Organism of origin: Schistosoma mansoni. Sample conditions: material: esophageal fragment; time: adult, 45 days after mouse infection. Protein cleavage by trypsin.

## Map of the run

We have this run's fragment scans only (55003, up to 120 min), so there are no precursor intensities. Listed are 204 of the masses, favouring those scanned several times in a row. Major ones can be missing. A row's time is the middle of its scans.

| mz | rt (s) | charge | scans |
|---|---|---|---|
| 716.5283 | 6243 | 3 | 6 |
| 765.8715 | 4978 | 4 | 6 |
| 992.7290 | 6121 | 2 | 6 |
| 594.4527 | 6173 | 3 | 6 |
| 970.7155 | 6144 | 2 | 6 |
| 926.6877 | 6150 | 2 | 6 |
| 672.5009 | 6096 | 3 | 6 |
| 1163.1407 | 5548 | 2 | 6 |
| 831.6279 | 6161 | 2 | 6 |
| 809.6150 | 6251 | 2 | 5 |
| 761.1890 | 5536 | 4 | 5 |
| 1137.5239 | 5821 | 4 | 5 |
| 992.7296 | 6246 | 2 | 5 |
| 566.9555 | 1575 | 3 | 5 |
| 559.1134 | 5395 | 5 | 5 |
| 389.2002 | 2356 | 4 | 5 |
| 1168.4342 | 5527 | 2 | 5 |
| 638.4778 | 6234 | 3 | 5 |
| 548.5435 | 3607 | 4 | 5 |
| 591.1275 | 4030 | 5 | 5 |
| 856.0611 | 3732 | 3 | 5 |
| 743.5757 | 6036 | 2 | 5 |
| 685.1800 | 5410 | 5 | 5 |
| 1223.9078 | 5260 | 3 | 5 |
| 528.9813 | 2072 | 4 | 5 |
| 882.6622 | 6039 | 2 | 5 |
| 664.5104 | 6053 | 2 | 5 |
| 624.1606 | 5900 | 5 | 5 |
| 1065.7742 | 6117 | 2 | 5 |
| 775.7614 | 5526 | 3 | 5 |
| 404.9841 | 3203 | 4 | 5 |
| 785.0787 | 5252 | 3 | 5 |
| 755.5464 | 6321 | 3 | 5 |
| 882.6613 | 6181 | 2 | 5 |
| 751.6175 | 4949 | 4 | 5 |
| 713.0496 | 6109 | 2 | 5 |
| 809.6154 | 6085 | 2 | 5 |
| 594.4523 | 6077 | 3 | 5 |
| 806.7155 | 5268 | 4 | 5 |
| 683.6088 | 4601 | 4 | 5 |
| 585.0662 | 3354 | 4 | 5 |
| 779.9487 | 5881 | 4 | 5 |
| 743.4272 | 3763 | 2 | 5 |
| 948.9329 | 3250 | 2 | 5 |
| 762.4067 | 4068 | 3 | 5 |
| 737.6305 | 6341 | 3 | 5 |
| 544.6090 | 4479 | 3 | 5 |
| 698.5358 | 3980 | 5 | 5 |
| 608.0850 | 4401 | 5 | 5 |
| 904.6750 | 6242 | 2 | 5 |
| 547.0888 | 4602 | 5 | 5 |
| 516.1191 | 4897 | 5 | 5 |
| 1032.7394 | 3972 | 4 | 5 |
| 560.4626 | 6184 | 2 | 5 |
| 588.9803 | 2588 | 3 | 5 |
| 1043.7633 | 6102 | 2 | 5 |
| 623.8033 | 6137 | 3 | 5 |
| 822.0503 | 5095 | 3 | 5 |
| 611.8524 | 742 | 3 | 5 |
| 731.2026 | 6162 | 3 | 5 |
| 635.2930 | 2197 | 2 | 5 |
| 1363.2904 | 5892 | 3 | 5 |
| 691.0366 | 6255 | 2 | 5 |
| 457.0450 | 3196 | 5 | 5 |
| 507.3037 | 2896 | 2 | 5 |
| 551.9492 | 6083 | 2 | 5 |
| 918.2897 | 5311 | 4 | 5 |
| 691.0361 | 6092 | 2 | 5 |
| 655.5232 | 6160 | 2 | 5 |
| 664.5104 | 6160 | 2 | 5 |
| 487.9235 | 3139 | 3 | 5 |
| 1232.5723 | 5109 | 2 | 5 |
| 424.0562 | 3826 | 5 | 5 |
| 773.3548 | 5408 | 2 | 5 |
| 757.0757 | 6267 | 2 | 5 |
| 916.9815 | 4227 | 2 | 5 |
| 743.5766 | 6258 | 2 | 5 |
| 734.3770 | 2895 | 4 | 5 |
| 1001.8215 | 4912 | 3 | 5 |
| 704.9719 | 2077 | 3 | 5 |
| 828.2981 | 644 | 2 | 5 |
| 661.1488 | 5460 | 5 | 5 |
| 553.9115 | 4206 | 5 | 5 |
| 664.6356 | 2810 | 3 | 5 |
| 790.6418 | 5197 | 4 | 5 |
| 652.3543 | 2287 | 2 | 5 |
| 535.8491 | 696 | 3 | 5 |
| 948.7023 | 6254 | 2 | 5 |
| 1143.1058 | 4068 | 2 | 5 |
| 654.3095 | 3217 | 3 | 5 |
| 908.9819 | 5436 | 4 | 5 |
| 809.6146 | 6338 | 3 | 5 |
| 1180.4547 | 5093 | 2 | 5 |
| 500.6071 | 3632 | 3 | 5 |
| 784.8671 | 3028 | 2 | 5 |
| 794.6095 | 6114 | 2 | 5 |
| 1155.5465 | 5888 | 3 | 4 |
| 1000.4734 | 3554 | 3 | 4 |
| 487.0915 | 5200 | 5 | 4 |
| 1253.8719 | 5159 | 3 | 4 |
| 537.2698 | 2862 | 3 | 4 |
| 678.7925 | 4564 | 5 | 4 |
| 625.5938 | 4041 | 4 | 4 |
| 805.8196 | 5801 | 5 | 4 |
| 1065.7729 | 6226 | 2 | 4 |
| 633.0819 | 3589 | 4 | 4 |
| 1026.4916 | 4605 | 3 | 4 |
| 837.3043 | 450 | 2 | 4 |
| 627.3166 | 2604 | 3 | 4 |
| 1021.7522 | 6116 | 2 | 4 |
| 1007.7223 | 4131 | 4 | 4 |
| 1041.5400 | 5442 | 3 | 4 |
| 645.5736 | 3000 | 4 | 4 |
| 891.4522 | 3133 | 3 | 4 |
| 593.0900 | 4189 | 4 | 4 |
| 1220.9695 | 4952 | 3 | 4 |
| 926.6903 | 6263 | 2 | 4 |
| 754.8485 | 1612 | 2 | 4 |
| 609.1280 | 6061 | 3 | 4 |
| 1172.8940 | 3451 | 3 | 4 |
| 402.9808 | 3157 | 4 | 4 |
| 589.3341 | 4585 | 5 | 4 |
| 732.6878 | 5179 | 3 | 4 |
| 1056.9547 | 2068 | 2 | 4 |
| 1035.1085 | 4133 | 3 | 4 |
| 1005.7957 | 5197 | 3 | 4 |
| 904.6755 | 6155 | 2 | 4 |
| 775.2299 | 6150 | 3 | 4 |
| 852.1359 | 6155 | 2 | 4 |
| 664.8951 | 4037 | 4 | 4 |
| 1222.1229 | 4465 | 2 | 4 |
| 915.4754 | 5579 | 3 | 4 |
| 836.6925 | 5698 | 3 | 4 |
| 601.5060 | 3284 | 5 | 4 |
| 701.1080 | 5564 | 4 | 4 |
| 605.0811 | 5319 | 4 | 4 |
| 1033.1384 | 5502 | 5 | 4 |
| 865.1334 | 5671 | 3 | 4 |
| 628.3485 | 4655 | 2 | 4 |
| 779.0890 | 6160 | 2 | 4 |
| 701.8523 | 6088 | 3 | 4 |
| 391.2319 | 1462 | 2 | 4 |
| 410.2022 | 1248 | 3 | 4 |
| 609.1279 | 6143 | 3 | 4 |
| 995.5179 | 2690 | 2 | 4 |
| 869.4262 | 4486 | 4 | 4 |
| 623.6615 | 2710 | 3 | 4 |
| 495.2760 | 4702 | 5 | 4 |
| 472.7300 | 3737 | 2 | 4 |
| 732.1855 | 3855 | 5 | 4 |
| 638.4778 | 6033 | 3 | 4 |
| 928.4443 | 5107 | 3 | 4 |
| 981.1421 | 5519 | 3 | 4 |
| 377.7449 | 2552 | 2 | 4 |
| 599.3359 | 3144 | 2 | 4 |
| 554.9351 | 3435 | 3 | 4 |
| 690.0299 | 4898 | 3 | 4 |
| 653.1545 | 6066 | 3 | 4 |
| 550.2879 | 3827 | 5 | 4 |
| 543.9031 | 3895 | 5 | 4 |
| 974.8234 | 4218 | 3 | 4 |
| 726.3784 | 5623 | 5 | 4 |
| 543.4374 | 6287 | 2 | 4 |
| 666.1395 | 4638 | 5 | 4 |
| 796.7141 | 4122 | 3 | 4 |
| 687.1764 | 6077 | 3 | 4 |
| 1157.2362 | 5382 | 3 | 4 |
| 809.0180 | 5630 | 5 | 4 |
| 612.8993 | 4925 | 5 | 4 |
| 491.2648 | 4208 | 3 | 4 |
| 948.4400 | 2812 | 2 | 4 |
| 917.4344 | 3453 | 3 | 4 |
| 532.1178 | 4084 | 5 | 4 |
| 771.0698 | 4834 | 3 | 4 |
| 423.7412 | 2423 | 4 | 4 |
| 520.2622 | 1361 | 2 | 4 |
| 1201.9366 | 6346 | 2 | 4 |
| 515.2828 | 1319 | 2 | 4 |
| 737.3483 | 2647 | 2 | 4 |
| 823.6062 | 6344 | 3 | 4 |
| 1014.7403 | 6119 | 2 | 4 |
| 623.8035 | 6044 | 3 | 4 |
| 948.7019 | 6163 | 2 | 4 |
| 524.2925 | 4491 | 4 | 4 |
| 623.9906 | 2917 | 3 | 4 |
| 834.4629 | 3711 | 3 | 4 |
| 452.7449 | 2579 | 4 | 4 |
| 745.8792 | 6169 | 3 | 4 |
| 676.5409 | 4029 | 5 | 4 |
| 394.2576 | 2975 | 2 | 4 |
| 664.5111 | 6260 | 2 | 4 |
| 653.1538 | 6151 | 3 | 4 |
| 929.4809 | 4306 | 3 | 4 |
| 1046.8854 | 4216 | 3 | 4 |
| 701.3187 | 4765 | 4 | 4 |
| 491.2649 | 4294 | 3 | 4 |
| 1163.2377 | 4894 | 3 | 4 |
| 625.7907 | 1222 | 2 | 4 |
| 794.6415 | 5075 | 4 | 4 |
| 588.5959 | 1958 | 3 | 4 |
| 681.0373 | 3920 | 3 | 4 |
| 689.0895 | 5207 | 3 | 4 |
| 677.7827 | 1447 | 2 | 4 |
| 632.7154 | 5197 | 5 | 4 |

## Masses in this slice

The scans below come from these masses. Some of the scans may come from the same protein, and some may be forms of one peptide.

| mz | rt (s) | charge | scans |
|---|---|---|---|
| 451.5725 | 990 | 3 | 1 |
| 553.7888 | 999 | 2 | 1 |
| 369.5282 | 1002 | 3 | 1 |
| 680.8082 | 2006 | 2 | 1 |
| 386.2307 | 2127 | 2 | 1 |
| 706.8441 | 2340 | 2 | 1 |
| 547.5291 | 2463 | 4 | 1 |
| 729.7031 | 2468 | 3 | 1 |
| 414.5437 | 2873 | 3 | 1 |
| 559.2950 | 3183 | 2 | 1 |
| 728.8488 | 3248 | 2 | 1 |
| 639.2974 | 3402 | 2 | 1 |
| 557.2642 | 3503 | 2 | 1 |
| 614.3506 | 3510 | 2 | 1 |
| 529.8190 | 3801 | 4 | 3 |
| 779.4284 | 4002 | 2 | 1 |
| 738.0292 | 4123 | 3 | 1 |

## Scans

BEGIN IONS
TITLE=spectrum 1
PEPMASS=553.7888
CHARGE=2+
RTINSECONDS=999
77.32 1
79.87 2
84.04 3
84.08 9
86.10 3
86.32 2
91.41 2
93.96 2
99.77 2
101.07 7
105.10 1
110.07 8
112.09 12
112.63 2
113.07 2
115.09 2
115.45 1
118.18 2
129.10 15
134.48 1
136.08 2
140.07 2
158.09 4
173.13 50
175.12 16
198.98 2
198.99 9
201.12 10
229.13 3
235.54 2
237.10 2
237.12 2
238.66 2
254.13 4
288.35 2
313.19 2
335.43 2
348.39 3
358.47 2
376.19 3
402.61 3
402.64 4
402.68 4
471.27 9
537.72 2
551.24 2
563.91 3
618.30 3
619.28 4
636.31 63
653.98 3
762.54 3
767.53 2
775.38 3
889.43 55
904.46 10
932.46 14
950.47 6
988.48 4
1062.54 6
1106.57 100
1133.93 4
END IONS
Candidate: TVNRPYGGSR (confidence 0.90)
Protein: Large ribosomal subunit protein eL34 (A0A3Q0KVH7)
Labelled peaks: 112.09 = immonium R-NH3, 136.08 = immonium Y, 158.09 = y1-NH3, 173.13 = a2, 175.12 = y1, 201.12 = b2, 376.19 = y4, 471.27 = b4, 618.30 = y6-H2O, 619.28 = y6-NH3, 636.31 = y6, 889.43 = y8-NH3, 904.46 = a9, 932.46 = b9, 1106.57 = precursor

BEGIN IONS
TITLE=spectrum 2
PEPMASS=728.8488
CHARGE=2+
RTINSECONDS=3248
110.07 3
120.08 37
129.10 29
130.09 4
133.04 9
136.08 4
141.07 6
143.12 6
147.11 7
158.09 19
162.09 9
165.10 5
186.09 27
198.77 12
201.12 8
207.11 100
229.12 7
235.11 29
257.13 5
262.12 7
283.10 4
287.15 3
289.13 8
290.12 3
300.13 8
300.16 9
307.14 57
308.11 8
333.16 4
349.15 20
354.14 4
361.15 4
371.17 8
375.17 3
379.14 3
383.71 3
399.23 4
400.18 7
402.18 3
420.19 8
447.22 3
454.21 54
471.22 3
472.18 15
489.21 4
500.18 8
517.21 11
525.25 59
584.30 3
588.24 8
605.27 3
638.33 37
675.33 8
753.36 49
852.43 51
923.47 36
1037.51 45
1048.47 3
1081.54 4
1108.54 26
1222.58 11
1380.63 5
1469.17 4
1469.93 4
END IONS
Candidate: SFNANAVDIAFC[Carbamidomethyl]K (confidence 0.99)
Protein: P25 alpha-related (G4LUA3)
Labelled peaks: 120.08 = immonium F, 129.10 = y1-H2O, 130.09 = y1-NH3, 133.04 = immonium C(cam), 147.11 = y1, 158.09 = NA-CO internal, 186.09 = NA internal, 201.12 = DI-CO internal, 207.11 = a2, 229.12 = DI internal, 235.11 = b2, 257.13 = ANA internal, 262.12 = FN internal, 289.13 = y2-H2O, 290.12 = y2-NH3, 300.13 = NAN internal, 300.16 = DIA internal, 307.14 = y2, 308.11 = FC[Carbamidomethyl] internal, 333.16 = FNA internal, 349.15 = b3, 371.17 = NANA internal, 379.14 = AFC[Carbamidomethyl] internal, 399.23 = AVDI internal, 400.18 = NAVD internal, 402.18 = b4-H2O, 420.19 = b4, 447.22 = DIAF internal, 454.21 = y3, 517.21 = b5-NH3, 525.25 = y4, 588.24 = b6-NH3, 605.27 = b6, 638.33 = y5, 753.36 = y6, 852.43 = y7, 923.47 = y8, 1037.51 = y9, 1108.54 = y10, 1222.58 = y11

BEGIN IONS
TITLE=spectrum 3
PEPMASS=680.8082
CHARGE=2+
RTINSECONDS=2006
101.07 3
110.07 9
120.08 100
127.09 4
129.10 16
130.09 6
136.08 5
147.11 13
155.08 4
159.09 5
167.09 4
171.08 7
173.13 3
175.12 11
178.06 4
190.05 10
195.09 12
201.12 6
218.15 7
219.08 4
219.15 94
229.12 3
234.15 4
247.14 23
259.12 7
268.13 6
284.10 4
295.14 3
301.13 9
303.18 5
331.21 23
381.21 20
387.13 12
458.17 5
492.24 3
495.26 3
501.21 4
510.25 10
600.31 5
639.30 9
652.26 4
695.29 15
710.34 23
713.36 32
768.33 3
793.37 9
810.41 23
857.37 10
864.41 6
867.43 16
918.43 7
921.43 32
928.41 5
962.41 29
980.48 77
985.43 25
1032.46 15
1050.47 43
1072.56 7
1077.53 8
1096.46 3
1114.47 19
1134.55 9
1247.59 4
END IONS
Candidate: FVEGAM[Oxidation]AEEYAK (confidence 0.99)
Protein: P25 alpha-related (G4LUA3)
Labelled peaks: 120.08 = immonium F, 129.10 = y1-H2O, 130.09 = y1-NH3, 136.08 = immonium Y, 147.11 = y1, 201.12 = y2-NH3, 218.15 = y2, 219.08 = AM[Oxidation] internal, 219.15 = a2, 229.12 = VE internal, 247.14 = b2, 381.21 = y3, 492.24 = y4-H2O, 510.25 = y4, 639.30 = y5, 710.34 = y6, 793.37 = y7-CH4SO, 857.37 = y7, 864.41 = y8-CH4SO, 921.43 = y9-CH4SO, 928.41 = y8, 985.43 = y9, 1050.47 = y10-CH4SO, 1096.46 = y10-H2O, 1114.47 = y10

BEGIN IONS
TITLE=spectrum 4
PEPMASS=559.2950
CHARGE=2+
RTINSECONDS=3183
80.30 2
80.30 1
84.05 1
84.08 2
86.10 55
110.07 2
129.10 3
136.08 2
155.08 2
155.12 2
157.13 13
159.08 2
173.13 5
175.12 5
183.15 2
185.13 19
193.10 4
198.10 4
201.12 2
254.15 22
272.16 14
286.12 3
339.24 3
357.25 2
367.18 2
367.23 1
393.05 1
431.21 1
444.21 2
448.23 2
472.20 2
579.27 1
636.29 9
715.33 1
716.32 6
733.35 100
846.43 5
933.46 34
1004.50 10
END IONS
Candidate: IASLPGMWSR (confidence 0.99)
Protein: Aminotran_1_2 domain-containing protein (A0A5K4F0J2)
Labelled peaks: 86.10 = immonium L/I, 155.08 = PG internal, 157.13 = a2, 159.08 = AS internal, 173.13 = SL-CO internal, 175.12 = y1, 185.13 = b2, 201.12 = SL internal, 254.15 = b3-H2O, 272.16 = b3, 286.12 = PGM internal, 367.18 = y6²⁺, 367.23 = b4-H2O, 431.21 = y3-NH3, 448.23 = y3, 472.20 = PGMW internal, 579.27 = y4, 636.29 = y5, 715.33 = y6-H2O, 716.32 = y6-NH3, 733.35 = y6, 846.43 = y7, 933.46 = y8, 1004.50 = y9

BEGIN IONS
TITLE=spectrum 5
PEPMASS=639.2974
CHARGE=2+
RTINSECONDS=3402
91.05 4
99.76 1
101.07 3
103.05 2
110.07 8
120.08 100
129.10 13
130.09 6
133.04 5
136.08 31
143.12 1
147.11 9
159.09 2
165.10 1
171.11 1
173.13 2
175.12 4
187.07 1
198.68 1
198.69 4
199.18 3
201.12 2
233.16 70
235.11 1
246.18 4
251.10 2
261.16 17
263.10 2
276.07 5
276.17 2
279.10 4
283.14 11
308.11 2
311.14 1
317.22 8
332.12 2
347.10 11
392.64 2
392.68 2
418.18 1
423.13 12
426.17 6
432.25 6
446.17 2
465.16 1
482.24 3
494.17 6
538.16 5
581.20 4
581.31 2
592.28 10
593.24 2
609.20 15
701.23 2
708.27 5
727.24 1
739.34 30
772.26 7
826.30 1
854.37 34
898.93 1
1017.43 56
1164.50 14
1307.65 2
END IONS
Candidate: IFYDFC[Carbamidomethyl]DAVK (confidence 0.99)
Protein: P25 alpha-related (G4LUA3)
Labelled peaks: 120.08 = immonium F, 129.10 = y1-H2O, 130.09 = y1-NH3, 133.04 = immonium C(cam), 136.08 = immonium Y, 143.12 = AV-CO internal, 147.11 = y1, 171.11 = AV internal, 187.07 = DA internal, 233.16 = a2, 235.11 = DF-CO internal, 246.18 = y2, 251.10 = YD-CO internal, 261.16 = b2, 263.10 = DF internal, 276.07 = C[Carbamidomethyl]D internal, 279.10 = YD internal, 283.14 = FY-CO internal, 308.11 = FC[Carbamidomethyl] internal, 311.14 = FY internal, 317.22 = y3, 347.10 = C[Carbamidomethyl]DA internal, 423.13 = DFC[Carbamidomethyl] internal, 426.17 = FYD internal, 432.25 = y4, 446.17 = C[Carbamidomethyl]DAV internal, 494.17 = FC[Carbamidomethyl]DA internal, 538.16 = DFC[Carbamidomethyl]D internal, 592.28 = y5, 739.34 = y6, 854.37 = y7, 1017.43 = y8, 1164.50 = y9

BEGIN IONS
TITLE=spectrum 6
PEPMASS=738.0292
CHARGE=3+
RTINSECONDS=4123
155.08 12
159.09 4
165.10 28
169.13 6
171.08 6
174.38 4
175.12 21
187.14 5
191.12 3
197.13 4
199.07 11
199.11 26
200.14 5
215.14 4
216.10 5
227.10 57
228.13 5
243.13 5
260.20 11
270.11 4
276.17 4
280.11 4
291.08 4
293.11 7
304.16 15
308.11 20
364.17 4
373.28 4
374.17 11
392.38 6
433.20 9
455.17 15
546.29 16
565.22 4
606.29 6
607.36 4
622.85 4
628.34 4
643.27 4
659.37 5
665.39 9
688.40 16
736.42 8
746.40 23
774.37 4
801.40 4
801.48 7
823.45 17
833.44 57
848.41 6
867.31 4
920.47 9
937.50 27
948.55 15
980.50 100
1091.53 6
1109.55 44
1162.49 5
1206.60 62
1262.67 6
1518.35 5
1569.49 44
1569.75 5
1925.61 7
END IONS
Candidate: FC[Carbamidomethyl]FFKEDSTLNSAYEILK (confidence 0.99)
Protein: Aminotran_1_2 domain-containing protein (A0A5K4F0J2)
Labelled peaks: 187.14 = y3²⁺, 260.20 = y2, 280.11 = a2, 308.11 = b2, 373.28 = y3, 455.17 = b3, 665.39 = y5, 736.42 = y6, 823.45 = y7, 920.47 = y8-NH3, 937.50 = y8, 1162.49 = b9

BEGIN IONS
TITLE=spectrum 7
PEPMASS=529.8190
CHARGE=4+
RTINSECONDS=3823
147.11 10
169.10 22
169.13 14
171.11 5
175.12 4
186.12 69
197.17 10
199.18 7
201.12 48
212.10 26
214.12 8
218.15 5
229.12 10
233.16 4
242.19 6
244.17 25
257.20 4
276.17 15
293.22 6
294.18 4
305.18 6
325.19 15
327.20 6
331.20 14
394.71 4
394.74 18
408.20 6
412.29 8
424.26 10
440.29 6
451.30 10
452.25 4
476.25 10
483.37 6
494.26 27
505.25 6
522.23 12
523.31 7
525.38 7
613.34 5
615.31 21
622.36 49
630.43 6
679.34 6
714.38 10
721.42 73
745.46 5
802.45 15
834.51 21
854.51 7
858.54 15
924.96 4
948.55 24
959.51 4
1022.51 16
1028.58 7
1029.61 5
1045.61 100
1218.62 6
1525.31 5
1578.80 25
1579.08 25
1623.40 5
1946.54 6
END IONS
Candidate: no peptide assigned
Several fragments fit a peptide of similar m/z: LKLGLPTADHVLGLPVGNHVYFSAK, 5+, precursor 530.10. Ions: 218.15 = y2, 242.19 = b2, 305.18 = y3, 412.29 = b4, 452.25 = y4, 525.38 = b5, 615.31 = y5, 714.38 = y6, 1022.51 = y9, 1218.62 = y11

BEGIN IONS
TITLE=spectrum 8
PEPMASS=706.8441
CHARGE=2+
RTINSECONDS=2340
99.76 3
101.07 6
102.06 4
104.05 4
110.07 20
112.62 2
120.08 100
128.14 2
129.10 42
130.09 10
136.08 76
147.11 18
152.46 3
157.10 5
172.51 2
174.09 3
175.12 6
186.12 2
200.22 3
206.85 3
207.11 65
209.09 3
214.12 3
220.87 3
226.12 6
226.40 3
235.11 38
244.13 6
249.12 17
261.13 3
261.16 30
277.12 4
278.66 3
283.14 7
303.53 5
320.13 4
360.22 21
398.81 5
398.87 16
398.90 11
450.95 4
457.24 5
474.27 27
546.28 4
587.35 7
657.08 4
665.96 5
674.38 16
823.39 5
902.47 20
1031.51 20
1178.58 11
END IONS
Candidate: AYFENNSINVNK (confidence 0.99)
Protein: Putative pdz domain containing protein (G4VC85)
Labelled peaks: 102.06 = immonium E, 120.08 = immonium F, 129.10 = y1-H2O, 130.09 = y1-NH3, 136.08 = immonium Y, 147.11 = y1, 186.12 = NV-CO internal, 207.11 = a2, 214.12 = NV internal, 235.11 = b2, 244.13 = y2-NH3, 249.12 = FE-CO internal, 261.16 = y2, 277.12 = FE internal, 360.22 = y3, 457.24 = y4-NH3, 474.27 = y4, 587.35 = y5, 674.38 = y6, 902.47 = y8, 1031.51 = y9, 1178.58 = y10

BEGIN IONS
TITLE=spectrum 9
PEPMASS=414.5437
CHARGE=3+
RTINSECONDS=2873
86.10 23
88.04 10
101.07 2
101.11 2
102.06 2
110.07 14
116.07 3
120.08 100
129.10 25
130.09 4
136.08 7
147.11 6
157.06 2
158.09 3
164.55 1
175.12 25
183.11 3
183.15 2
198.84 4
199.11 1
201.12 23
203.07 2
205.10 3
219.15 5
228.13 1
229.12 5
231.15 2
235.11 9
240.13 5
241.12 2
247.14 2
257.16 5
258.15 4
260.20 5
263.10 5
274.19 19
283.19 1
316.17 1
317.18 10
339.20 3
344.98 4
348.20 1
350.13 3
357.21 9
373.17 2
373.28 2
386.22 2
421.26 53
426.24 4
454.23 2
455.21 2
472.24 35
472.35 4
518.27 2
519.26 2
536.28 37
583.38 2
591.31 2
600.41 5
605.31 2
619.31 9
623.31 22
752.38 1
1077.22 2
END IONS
Candidate: KEVDFSDFVR (confidence 0.99)
Protein: P25 alpha-related (G4LUA3)
Labelled peaks: 88.04 = immonium D, 101.11 = a1, 102.06 = immonium E, 120.08 = immonium F, 158.09 = y1-NH3, 175.12 = y1, 201.12 = EV-CO internal, 203.07 = SD internal, 219.15 = FV-CO internal, 229.12 = EV internal, 235.11 = FS internal, 240.13 = b2-H2O, 241.12 = b2-NH3, 247.14 = FV internal, 257.16 = y2-NH3, 258.15 = b2, 263.10 = DF internal, 274.19 = y2, 339.20 = b3-H2O, 350.13 = DFS internal, 357.21 = b3, 421.26 = y3, 454.23 = b4-H2O, 455.21 = b4-NH3, 472.24 = b4, 518.27 = y4-H2O, 519.26 = y4-NH3, 536.28 = y4, 591.31 = a5, 605.31 = y5-H2O, 619.31 = b5, 623.31 = y5, 752.38 = y6-H2O

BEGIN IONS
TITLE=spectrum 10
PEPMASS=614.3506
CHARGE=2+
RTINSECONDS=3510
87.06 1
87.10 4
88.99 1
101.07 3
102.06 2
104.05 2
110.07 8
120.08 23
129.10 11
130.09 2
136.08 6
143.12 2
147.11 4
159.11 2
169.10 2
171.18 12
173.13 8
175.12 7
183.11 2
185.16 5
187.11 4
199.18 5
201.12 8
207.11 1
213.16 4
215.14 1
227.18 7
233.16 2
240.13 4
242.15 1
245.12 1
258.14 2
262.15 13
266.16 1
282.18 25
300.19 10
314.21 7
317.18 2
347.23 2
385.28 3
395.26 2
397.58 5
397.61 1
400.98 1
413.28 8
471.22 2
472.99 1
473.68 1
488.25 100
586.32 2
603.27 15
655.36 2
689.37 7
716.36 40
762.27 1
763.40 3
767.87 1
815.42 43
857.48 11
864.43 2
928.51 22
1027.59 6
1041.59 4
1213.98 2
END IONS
Candidate: VSLLVLDPESR (confidence 0.99)
Protein: Putative pdz domain containing protein (G4VC85)
Labelled peaks: 102.06 = immonium E, 159.11 = a2, 169.10 = b2-H2O, 173.13 = SL-CO internal, 175.12 = y1, 183.11 = SL-H2O internal, 185.16 = LV-CO internal, 187.11 = b2, 199.18 = LL-CO internal, 201.12 = SL internal, 213.16 = LV internal, 227.18 = LL internal, 245.12 = y2-NH3, 262.15 = y2, 282.18 = b3-H2O, 300.19 = b3, 314.21 = SLL internal, 385.28 = a4, 395.26 = b4-H2O, 413.28 = b4, 471.22 = y4-NH3, 488.25 = y4, 603.27 = y5, 716.36 = y6, 815.42 = y7, 928.51 = y8, 1041.59 = y9

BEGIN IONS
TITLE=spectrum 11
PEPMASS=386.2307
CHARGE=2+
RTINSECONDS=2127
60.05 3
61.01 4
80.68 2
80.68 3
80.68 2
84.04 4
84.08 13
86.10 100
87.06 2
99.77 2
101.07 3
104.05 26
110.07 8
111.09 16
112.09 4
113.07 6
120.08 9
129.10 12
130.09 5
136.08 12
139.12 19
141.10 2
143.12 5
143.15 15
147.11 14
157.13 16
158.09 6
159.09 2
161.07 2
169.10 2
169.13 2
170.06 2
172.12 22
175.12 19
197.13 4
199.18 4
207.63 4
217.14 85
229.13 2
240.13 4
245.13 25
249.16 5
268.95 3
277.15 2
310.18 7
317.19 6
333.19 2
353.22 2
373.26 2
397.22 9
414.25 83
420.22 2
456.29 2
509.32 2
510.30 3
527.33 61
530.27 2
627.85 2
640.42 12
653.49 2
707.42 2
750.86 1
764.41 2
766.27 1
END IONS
Candidate: MILPAAR (confidence 0.99)
Protein: Aminotran_1_2 domain-containing protein (A0A5K4F0J2)
Labelled peaks: 86.10 = immonium L/I, 104.05 = immonium M, 112.09 = immonium R-NH3, 141.10 = PA-CO internal, 158.09 = y1-NH3, 169.10 = PA internal, 175.12 = y1, 207.63 = y4²⁺, 217.14 = a2, 229.13 = y2-NH3, 240.13 = PAA internal, 245.13 = b2, 317.19 = y3, 353.22 = LPAA internal, 397.22 = y4-NH3, 414.25 = y4, 510.30 = y5-NH3, 527.33 = y5, 640.42 = y6

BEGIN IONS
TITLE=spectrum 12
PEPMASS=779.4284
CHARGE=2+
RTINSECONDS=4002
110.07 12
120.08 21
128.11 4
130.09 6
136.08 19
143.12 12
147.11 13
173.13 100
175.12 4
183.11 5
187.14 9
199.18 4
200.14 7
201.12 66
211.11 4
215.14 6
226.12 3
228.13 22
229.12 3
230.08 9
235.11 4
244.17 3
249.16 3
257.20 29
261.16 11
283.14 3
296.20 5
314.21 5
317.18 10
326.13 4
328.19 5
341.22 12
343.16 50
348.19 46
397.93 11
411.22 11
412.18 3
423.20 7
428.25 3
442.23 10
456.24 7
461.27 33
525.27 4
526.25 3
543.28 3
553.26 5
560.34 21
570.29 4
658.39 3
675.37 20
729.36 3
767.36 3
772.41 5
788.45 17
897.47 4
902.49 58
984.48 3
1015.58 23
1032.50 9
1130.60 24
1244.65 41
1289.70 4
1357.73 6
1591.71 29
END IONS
Candidate: SILNDINLDVISNK (confidence 0.99)
Protein: Putative pdz domain containing protein (G4VC85)
Labelled peaks: 130.09 = y1-NH3, 147.11 = y1, 173.13 = a2, 183.11 = b2-H2O, 200.14 = LN-CO internal, 201.12 = b2, 228.13 = LN internal, 229.12 = DI internal, 230.08 = ND internal, 261.16 = y2, 296.20 = b3-H2O, 314.21 = b3, 328.19 = LDV internal, 341.22 = ILN internal, 343.16 = LND internal, 348.19 = y3, 411.22 = b4-NH3, 428.25 = b4, 442.23 = NLDV internal, 456.24 = ILND internal, 461.27 = y4, 526.25 = b5-NH3, 543.28 = b5, 560.34 = y5, 675.37 = y6, 788.45 = y7, 902.49 = y8, 1015.58 = y9, 1130.60 = y10, 1244.65 = y11, 1357.73 = y12

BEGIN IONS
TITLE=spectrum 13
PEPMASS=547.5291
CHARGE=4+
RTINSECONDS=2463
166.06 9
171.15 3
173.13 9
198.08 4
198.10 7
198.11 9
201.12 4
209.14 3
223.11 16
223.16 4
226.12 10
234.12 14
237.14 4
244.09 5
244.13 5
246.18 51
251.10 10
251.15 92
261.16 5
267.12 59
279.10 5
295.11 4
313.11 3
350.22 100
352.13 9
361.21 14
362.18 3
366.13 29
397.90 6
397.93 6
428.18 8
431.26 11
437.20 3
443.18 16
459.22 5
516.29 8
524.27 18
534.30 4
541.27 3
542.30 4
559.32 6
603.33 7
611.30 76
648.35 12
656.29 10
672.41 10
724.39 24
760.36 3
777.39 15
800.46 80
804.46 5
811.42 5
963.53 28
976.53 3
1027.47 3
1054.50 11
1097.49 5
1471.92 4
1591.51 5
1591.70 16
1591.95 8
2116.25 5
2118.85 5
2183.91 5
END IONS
Candidate: LHVPSNELDKNESLSYDVK (confidence 0.99)
Protein: Aminotran_1_2 domain-containing protein (A0A5K4F0J2)
Labelled peaks: 173.13 = SL-CO internal, 201.12 = SL internal, 209.14 = HV-CO internal, 223.11 = SY-CO internal, 223.16 = a2, 237.14 = HV internal, 244.09 = NE internal, 244.13 = DK internal, 246.18 = y2, 251.10 = SY internal, 251.15 = b2, 279.10 = YD internal, 350.22 = b3, 361.21 = y3, 366.13 = SYD internal, 428.18 = PSNE internal, 459.22 = KNES internal, 516.29 = b5-H2O, 524.27 = y4, 534.30 = b5, 611.30 = y5, 648.35 = b6, 656.29 = PSNELD internal, 724.39 = y6, 760.36 = b7-NH3, 777.39 = b7, 811.42 = y7, 1054.50 = y9
Likely also present: MYGALQGLNK, 2+, precursor 547.79. Ions: 261.16 = y2, 295.11 = b2, 352.13 = b3, 431.26 = y4, 559.32 = y5, 672.41 = y6, 800.46 = y8, 963.53 = y9

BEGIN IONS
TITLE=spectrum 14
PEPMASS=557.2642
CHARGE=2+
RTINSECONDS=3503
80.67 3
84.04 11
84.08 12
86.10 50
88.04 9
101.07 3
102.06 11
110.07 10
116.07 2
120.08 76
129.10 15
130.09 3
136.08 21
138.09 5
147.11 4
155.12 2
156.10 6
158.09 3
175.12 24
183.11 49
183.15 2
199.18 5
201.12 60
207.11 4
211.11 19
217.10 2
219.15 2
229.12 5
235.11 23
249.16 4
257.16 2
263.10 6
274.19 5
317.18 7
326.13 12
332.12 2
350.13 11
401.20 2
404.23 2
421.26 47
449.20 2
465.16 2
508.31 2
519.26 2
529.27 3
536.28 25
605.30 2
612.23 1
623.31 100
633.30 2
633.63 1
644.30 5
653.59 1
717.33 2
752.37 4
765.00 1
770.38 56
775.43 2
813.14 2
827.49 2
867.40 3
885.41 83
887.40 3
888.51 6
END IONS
Against scan 9, the neutral mass is about 128.10 Da lighter. The peaks in common include that scan's y1, y2, y3, y4 and y5. Moved by the same mass: that scan's b3 to 229.12 (b2 here).
Candidate: EVDFSDFVR (confidence 0.99)
Protein: P25 alpha-related (G4LUA3)
Labelled peaks: 84.04 = immonium E-H2O, 88.04 = immonium D, 102.06 = a1, 120.08 = immonium F, 158.09 = y1-NH3, 175.12 = y1, 201.12 = a2, 207.11 = FS-CO internal, 211.11 = b2-H2O, 217.10 = FS-H2O internal, 229.12 = b2, 235.11 = FS internal, 257.16 = y2-NH3, 263.10 = DF internal, 274.19 = y2, 326.13 = b3-H2O, 332.12 = DFS-H2O internal, 350.13 = DFS internal, 404.23 = y3-NH3, 421.26 = y3, 449.20 = VDFS internal, 465.16 = DFSD internal, 519.26 = y4-NH3, 536.28 = y4, 605.30 = y5-H2O, 623.31 = y5, 752.37 = y6-H2O, 770.38 = y6, 867.40 = y7-H2O, 885.41 = y7

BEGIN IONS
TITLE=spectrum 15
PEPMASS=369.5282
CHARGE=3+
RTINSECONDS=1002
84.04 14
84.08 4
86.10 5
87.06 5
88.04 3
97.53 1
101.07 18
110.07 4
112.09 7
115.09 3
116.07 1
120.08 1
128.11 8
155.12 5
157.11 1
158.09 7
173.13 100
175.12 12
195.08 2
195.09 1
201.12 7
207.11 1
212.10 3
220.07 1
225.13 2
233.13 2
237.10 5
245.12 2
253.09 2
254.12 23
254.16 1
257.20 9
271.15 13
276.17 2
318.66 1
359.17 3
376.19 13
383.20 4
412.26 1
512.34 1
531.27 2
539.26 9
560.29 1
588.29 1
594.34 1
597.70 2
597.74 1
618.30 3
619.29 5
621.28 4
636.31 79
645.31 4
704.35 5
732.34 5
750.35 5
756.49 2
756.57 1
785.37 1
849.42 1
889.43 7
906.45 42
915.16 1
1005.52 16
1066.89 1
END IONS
Same neutral mass as scan 1, in a different charge state and at about the same time. The peaks in common include that scan's b2, y1, y4 and y6.
Candidate: TVNRPYGGSR (confidence 0.99)
Protein: Large ribosomal subunit protein eL34 (A0A3Q0KVH7)
Labelled peaks: 87.06 = immonium N, 112.09 = immonium R-NH3, 157.11 = y1-H2O, 158.09 = y1-NH3, 173.13 = a2, 175.12 = y1, 201.12 = b2, 245.12 = y2-NH3, 254.16 = RP internal, 271.15 = NR internal, 318.66 = y6²⁺, 359.17 = y4-NH3, 376.19 = y4, 531.27 = NRPY internal, 539.26 = y5, 618.30 = y6-H2O, 619.29 = y6-NH3, 636.31 = y6, 889.43 = y8-NH3, 906.45 = y8, 1005.52 = y9

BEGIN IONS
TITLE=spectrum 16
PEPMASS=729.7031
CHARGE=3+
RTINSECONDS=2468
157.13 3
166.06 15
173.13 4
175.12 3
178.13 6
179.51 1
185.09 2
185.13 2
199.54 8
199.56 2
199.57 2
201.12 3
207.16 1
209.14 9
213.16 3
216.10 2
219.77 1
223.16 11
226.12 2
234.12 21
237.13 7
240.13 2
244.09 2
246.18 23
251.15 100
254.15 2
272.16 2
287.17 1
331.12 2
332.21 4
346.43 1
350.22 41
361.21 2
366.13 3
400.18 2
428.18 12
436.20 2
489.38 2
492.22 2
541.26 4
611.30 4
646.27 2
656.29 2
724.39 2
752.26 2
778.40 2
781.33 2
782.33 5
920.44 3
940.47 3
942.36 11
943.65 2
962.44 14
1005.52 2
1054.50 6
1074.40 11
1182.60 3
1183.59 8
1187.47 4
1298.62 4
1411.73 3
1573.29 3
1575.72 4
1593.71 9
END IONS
The same neutral mass as scan 13, in a different charge state and at about the same time. Shared peaks include scan 13's b2, b3, y2, y3, y5, y6 and y9.
Candidate: LHVPSNELDKNESLSYDVK (confidence 0.99)
Protein: Aminotran_1_2 domain-containing protein (A0A5K4F0J2)
Labelled peaks: 173.13 = SL-CO internal, 185.09 = PS internal, 201.12 = SL internal, 209.14 = HV-CO internal, 216.10 = NE-CO internal, 223.16 = a2, 237.13 = HV internal, 244.09 = NE internal, 246.18 = y2, 251.15 = b2, 331.12 = SNE internal, 332.21 = b3-H2O, 350.22 = b3, 361.21 = y3, 366.13 = SYD internal, 428.18 = PSNE internal, 541.26 = PSNEL internal, 611.30 = y5, 656.29 = PSNELD internal, 724.39 = y6, 940.47 = y8, 1054.50 = y9, 1182.60 = y10

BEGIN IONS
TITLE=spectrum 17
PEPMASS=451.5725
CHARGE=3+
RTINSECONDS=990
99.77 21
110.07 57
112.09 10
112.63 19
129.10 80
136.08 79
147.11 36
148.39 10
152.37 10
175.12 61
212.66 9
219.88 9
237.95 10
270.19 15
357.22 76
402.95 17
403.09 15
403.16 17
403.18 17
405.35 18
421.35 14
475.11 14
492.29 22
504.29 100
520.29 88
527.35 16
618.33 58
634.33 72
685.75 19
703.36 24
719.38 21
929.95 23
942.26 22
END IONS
Candidate: RLSYNTNSNKR (confidence 0.99)
Protein: Large ribosomal subunit protein eL34 (A0A3Q0KVH7)
Labelled peaks: 112.09 = immonium R-NH3, 136.08 = immonium Y, 175.12 = y1, 270.19 = b2, 357.22 = b3, 492.29 = a4, 504.29 = y4, 520.29 = b4, 618.33 = y5, 634.33 = b5, 719.38 = y6

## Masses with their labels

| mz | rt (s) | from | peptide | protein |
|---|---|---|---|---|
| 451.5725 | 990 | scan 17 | RLSYNTNSNKR | Large ribosomal subunit protein eL34 (A0A3Q0KVH7) |
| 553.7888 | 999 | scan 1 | TVNRPYGGSR | Large ribosomal subunit protein eL34 (A0A3Q0KVH7) |
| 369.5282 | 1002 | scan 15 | TVNRPYGGSR | Large ribosomal subunit protein eL34 (A0A3Q0KVH7) |
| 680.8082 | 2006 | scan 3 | FVEGAM[Oxidation]AEEYAK | P25 alpha-related (G4LUA3) |
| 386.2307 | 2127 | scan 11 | MILPAAR | Aminotran_1_2 domain-containing protein (A0A5K4F0J2) |
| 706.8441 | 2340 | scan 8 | AYFENNSINVNK | Putative pdz domain containing protein (G4VC85) |
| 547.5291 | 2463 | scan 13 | LHVPSNELDKNESLSYDVK | Aminotran_1_2 domain-containing protein (A0A5K4F0J2) |
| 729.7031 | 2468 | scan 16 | LHVPSNELDKNESLSYDVK | Aminotran_1_2 domain-containing protein (A0A5K4F0J2) |
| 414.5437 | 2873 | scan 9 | KEVDFSDFVR | P25 alpha-related (G4LUA3) |
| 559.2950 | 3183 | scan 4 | IASLPGMWSR | Aminotran_1_2 domain-containing protein (A0A5K4F0J2) |
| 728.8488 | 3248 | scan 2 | SFNANAVDIAFC[Carbamidomethyl]K | P25 alpha-related (G4LUA3) |
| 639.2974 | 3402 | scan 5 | IFYDFC[Carbamidomethyl]DAVK | P25 alpha-related (G4LUA3) |
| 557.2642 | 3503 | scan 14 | EVDFSDFVR | P25 alpha-related (G4LUA3) |
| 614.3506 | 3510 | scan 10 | VSLLVLDPESR | Putative pdz domain containing protein (G4VC85) |
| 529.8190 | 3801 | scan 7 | no label | - |
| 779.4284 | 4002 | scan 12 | SILNDINLDVISNK | Putative pdz domain containing protein (G4VC85) |
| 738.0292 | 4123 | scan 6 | FC[Carbamidomethyl]FFKEDSTLNSAYEILK | Aminotran_1_2 domain-containing protein (A0A5K4F0J2) |

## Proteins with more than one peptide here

- Scans 1, 15 and 17: 2 peptides of Large ribosomal subunit protein eL34 (A0A3Q0KVH7). These scans cover residues 9-19 and 70-79 of its 139 residues.
- Scans 2, 3, 5, 9 and 14: 5 peptides of P25 alpha-related (G4LUA3). These scans cover residues 7-16, 40-52 and 59-80 of its 173 residues.
- Scans 4, 6, 11, 13 and 16: 4 peptides of Aminotran_1_2 domain-containing protein (A0A5K4F0J2). These scans cover residues 1-7, 248-257, 366-384 and 418-435 of its 437 residues.
- Scans 8, 10 and 12: 3 peptides of Putative pdz domain containing protein (G4VC85). These scans cover residues 83-105 and 222-235 of its 263 residues.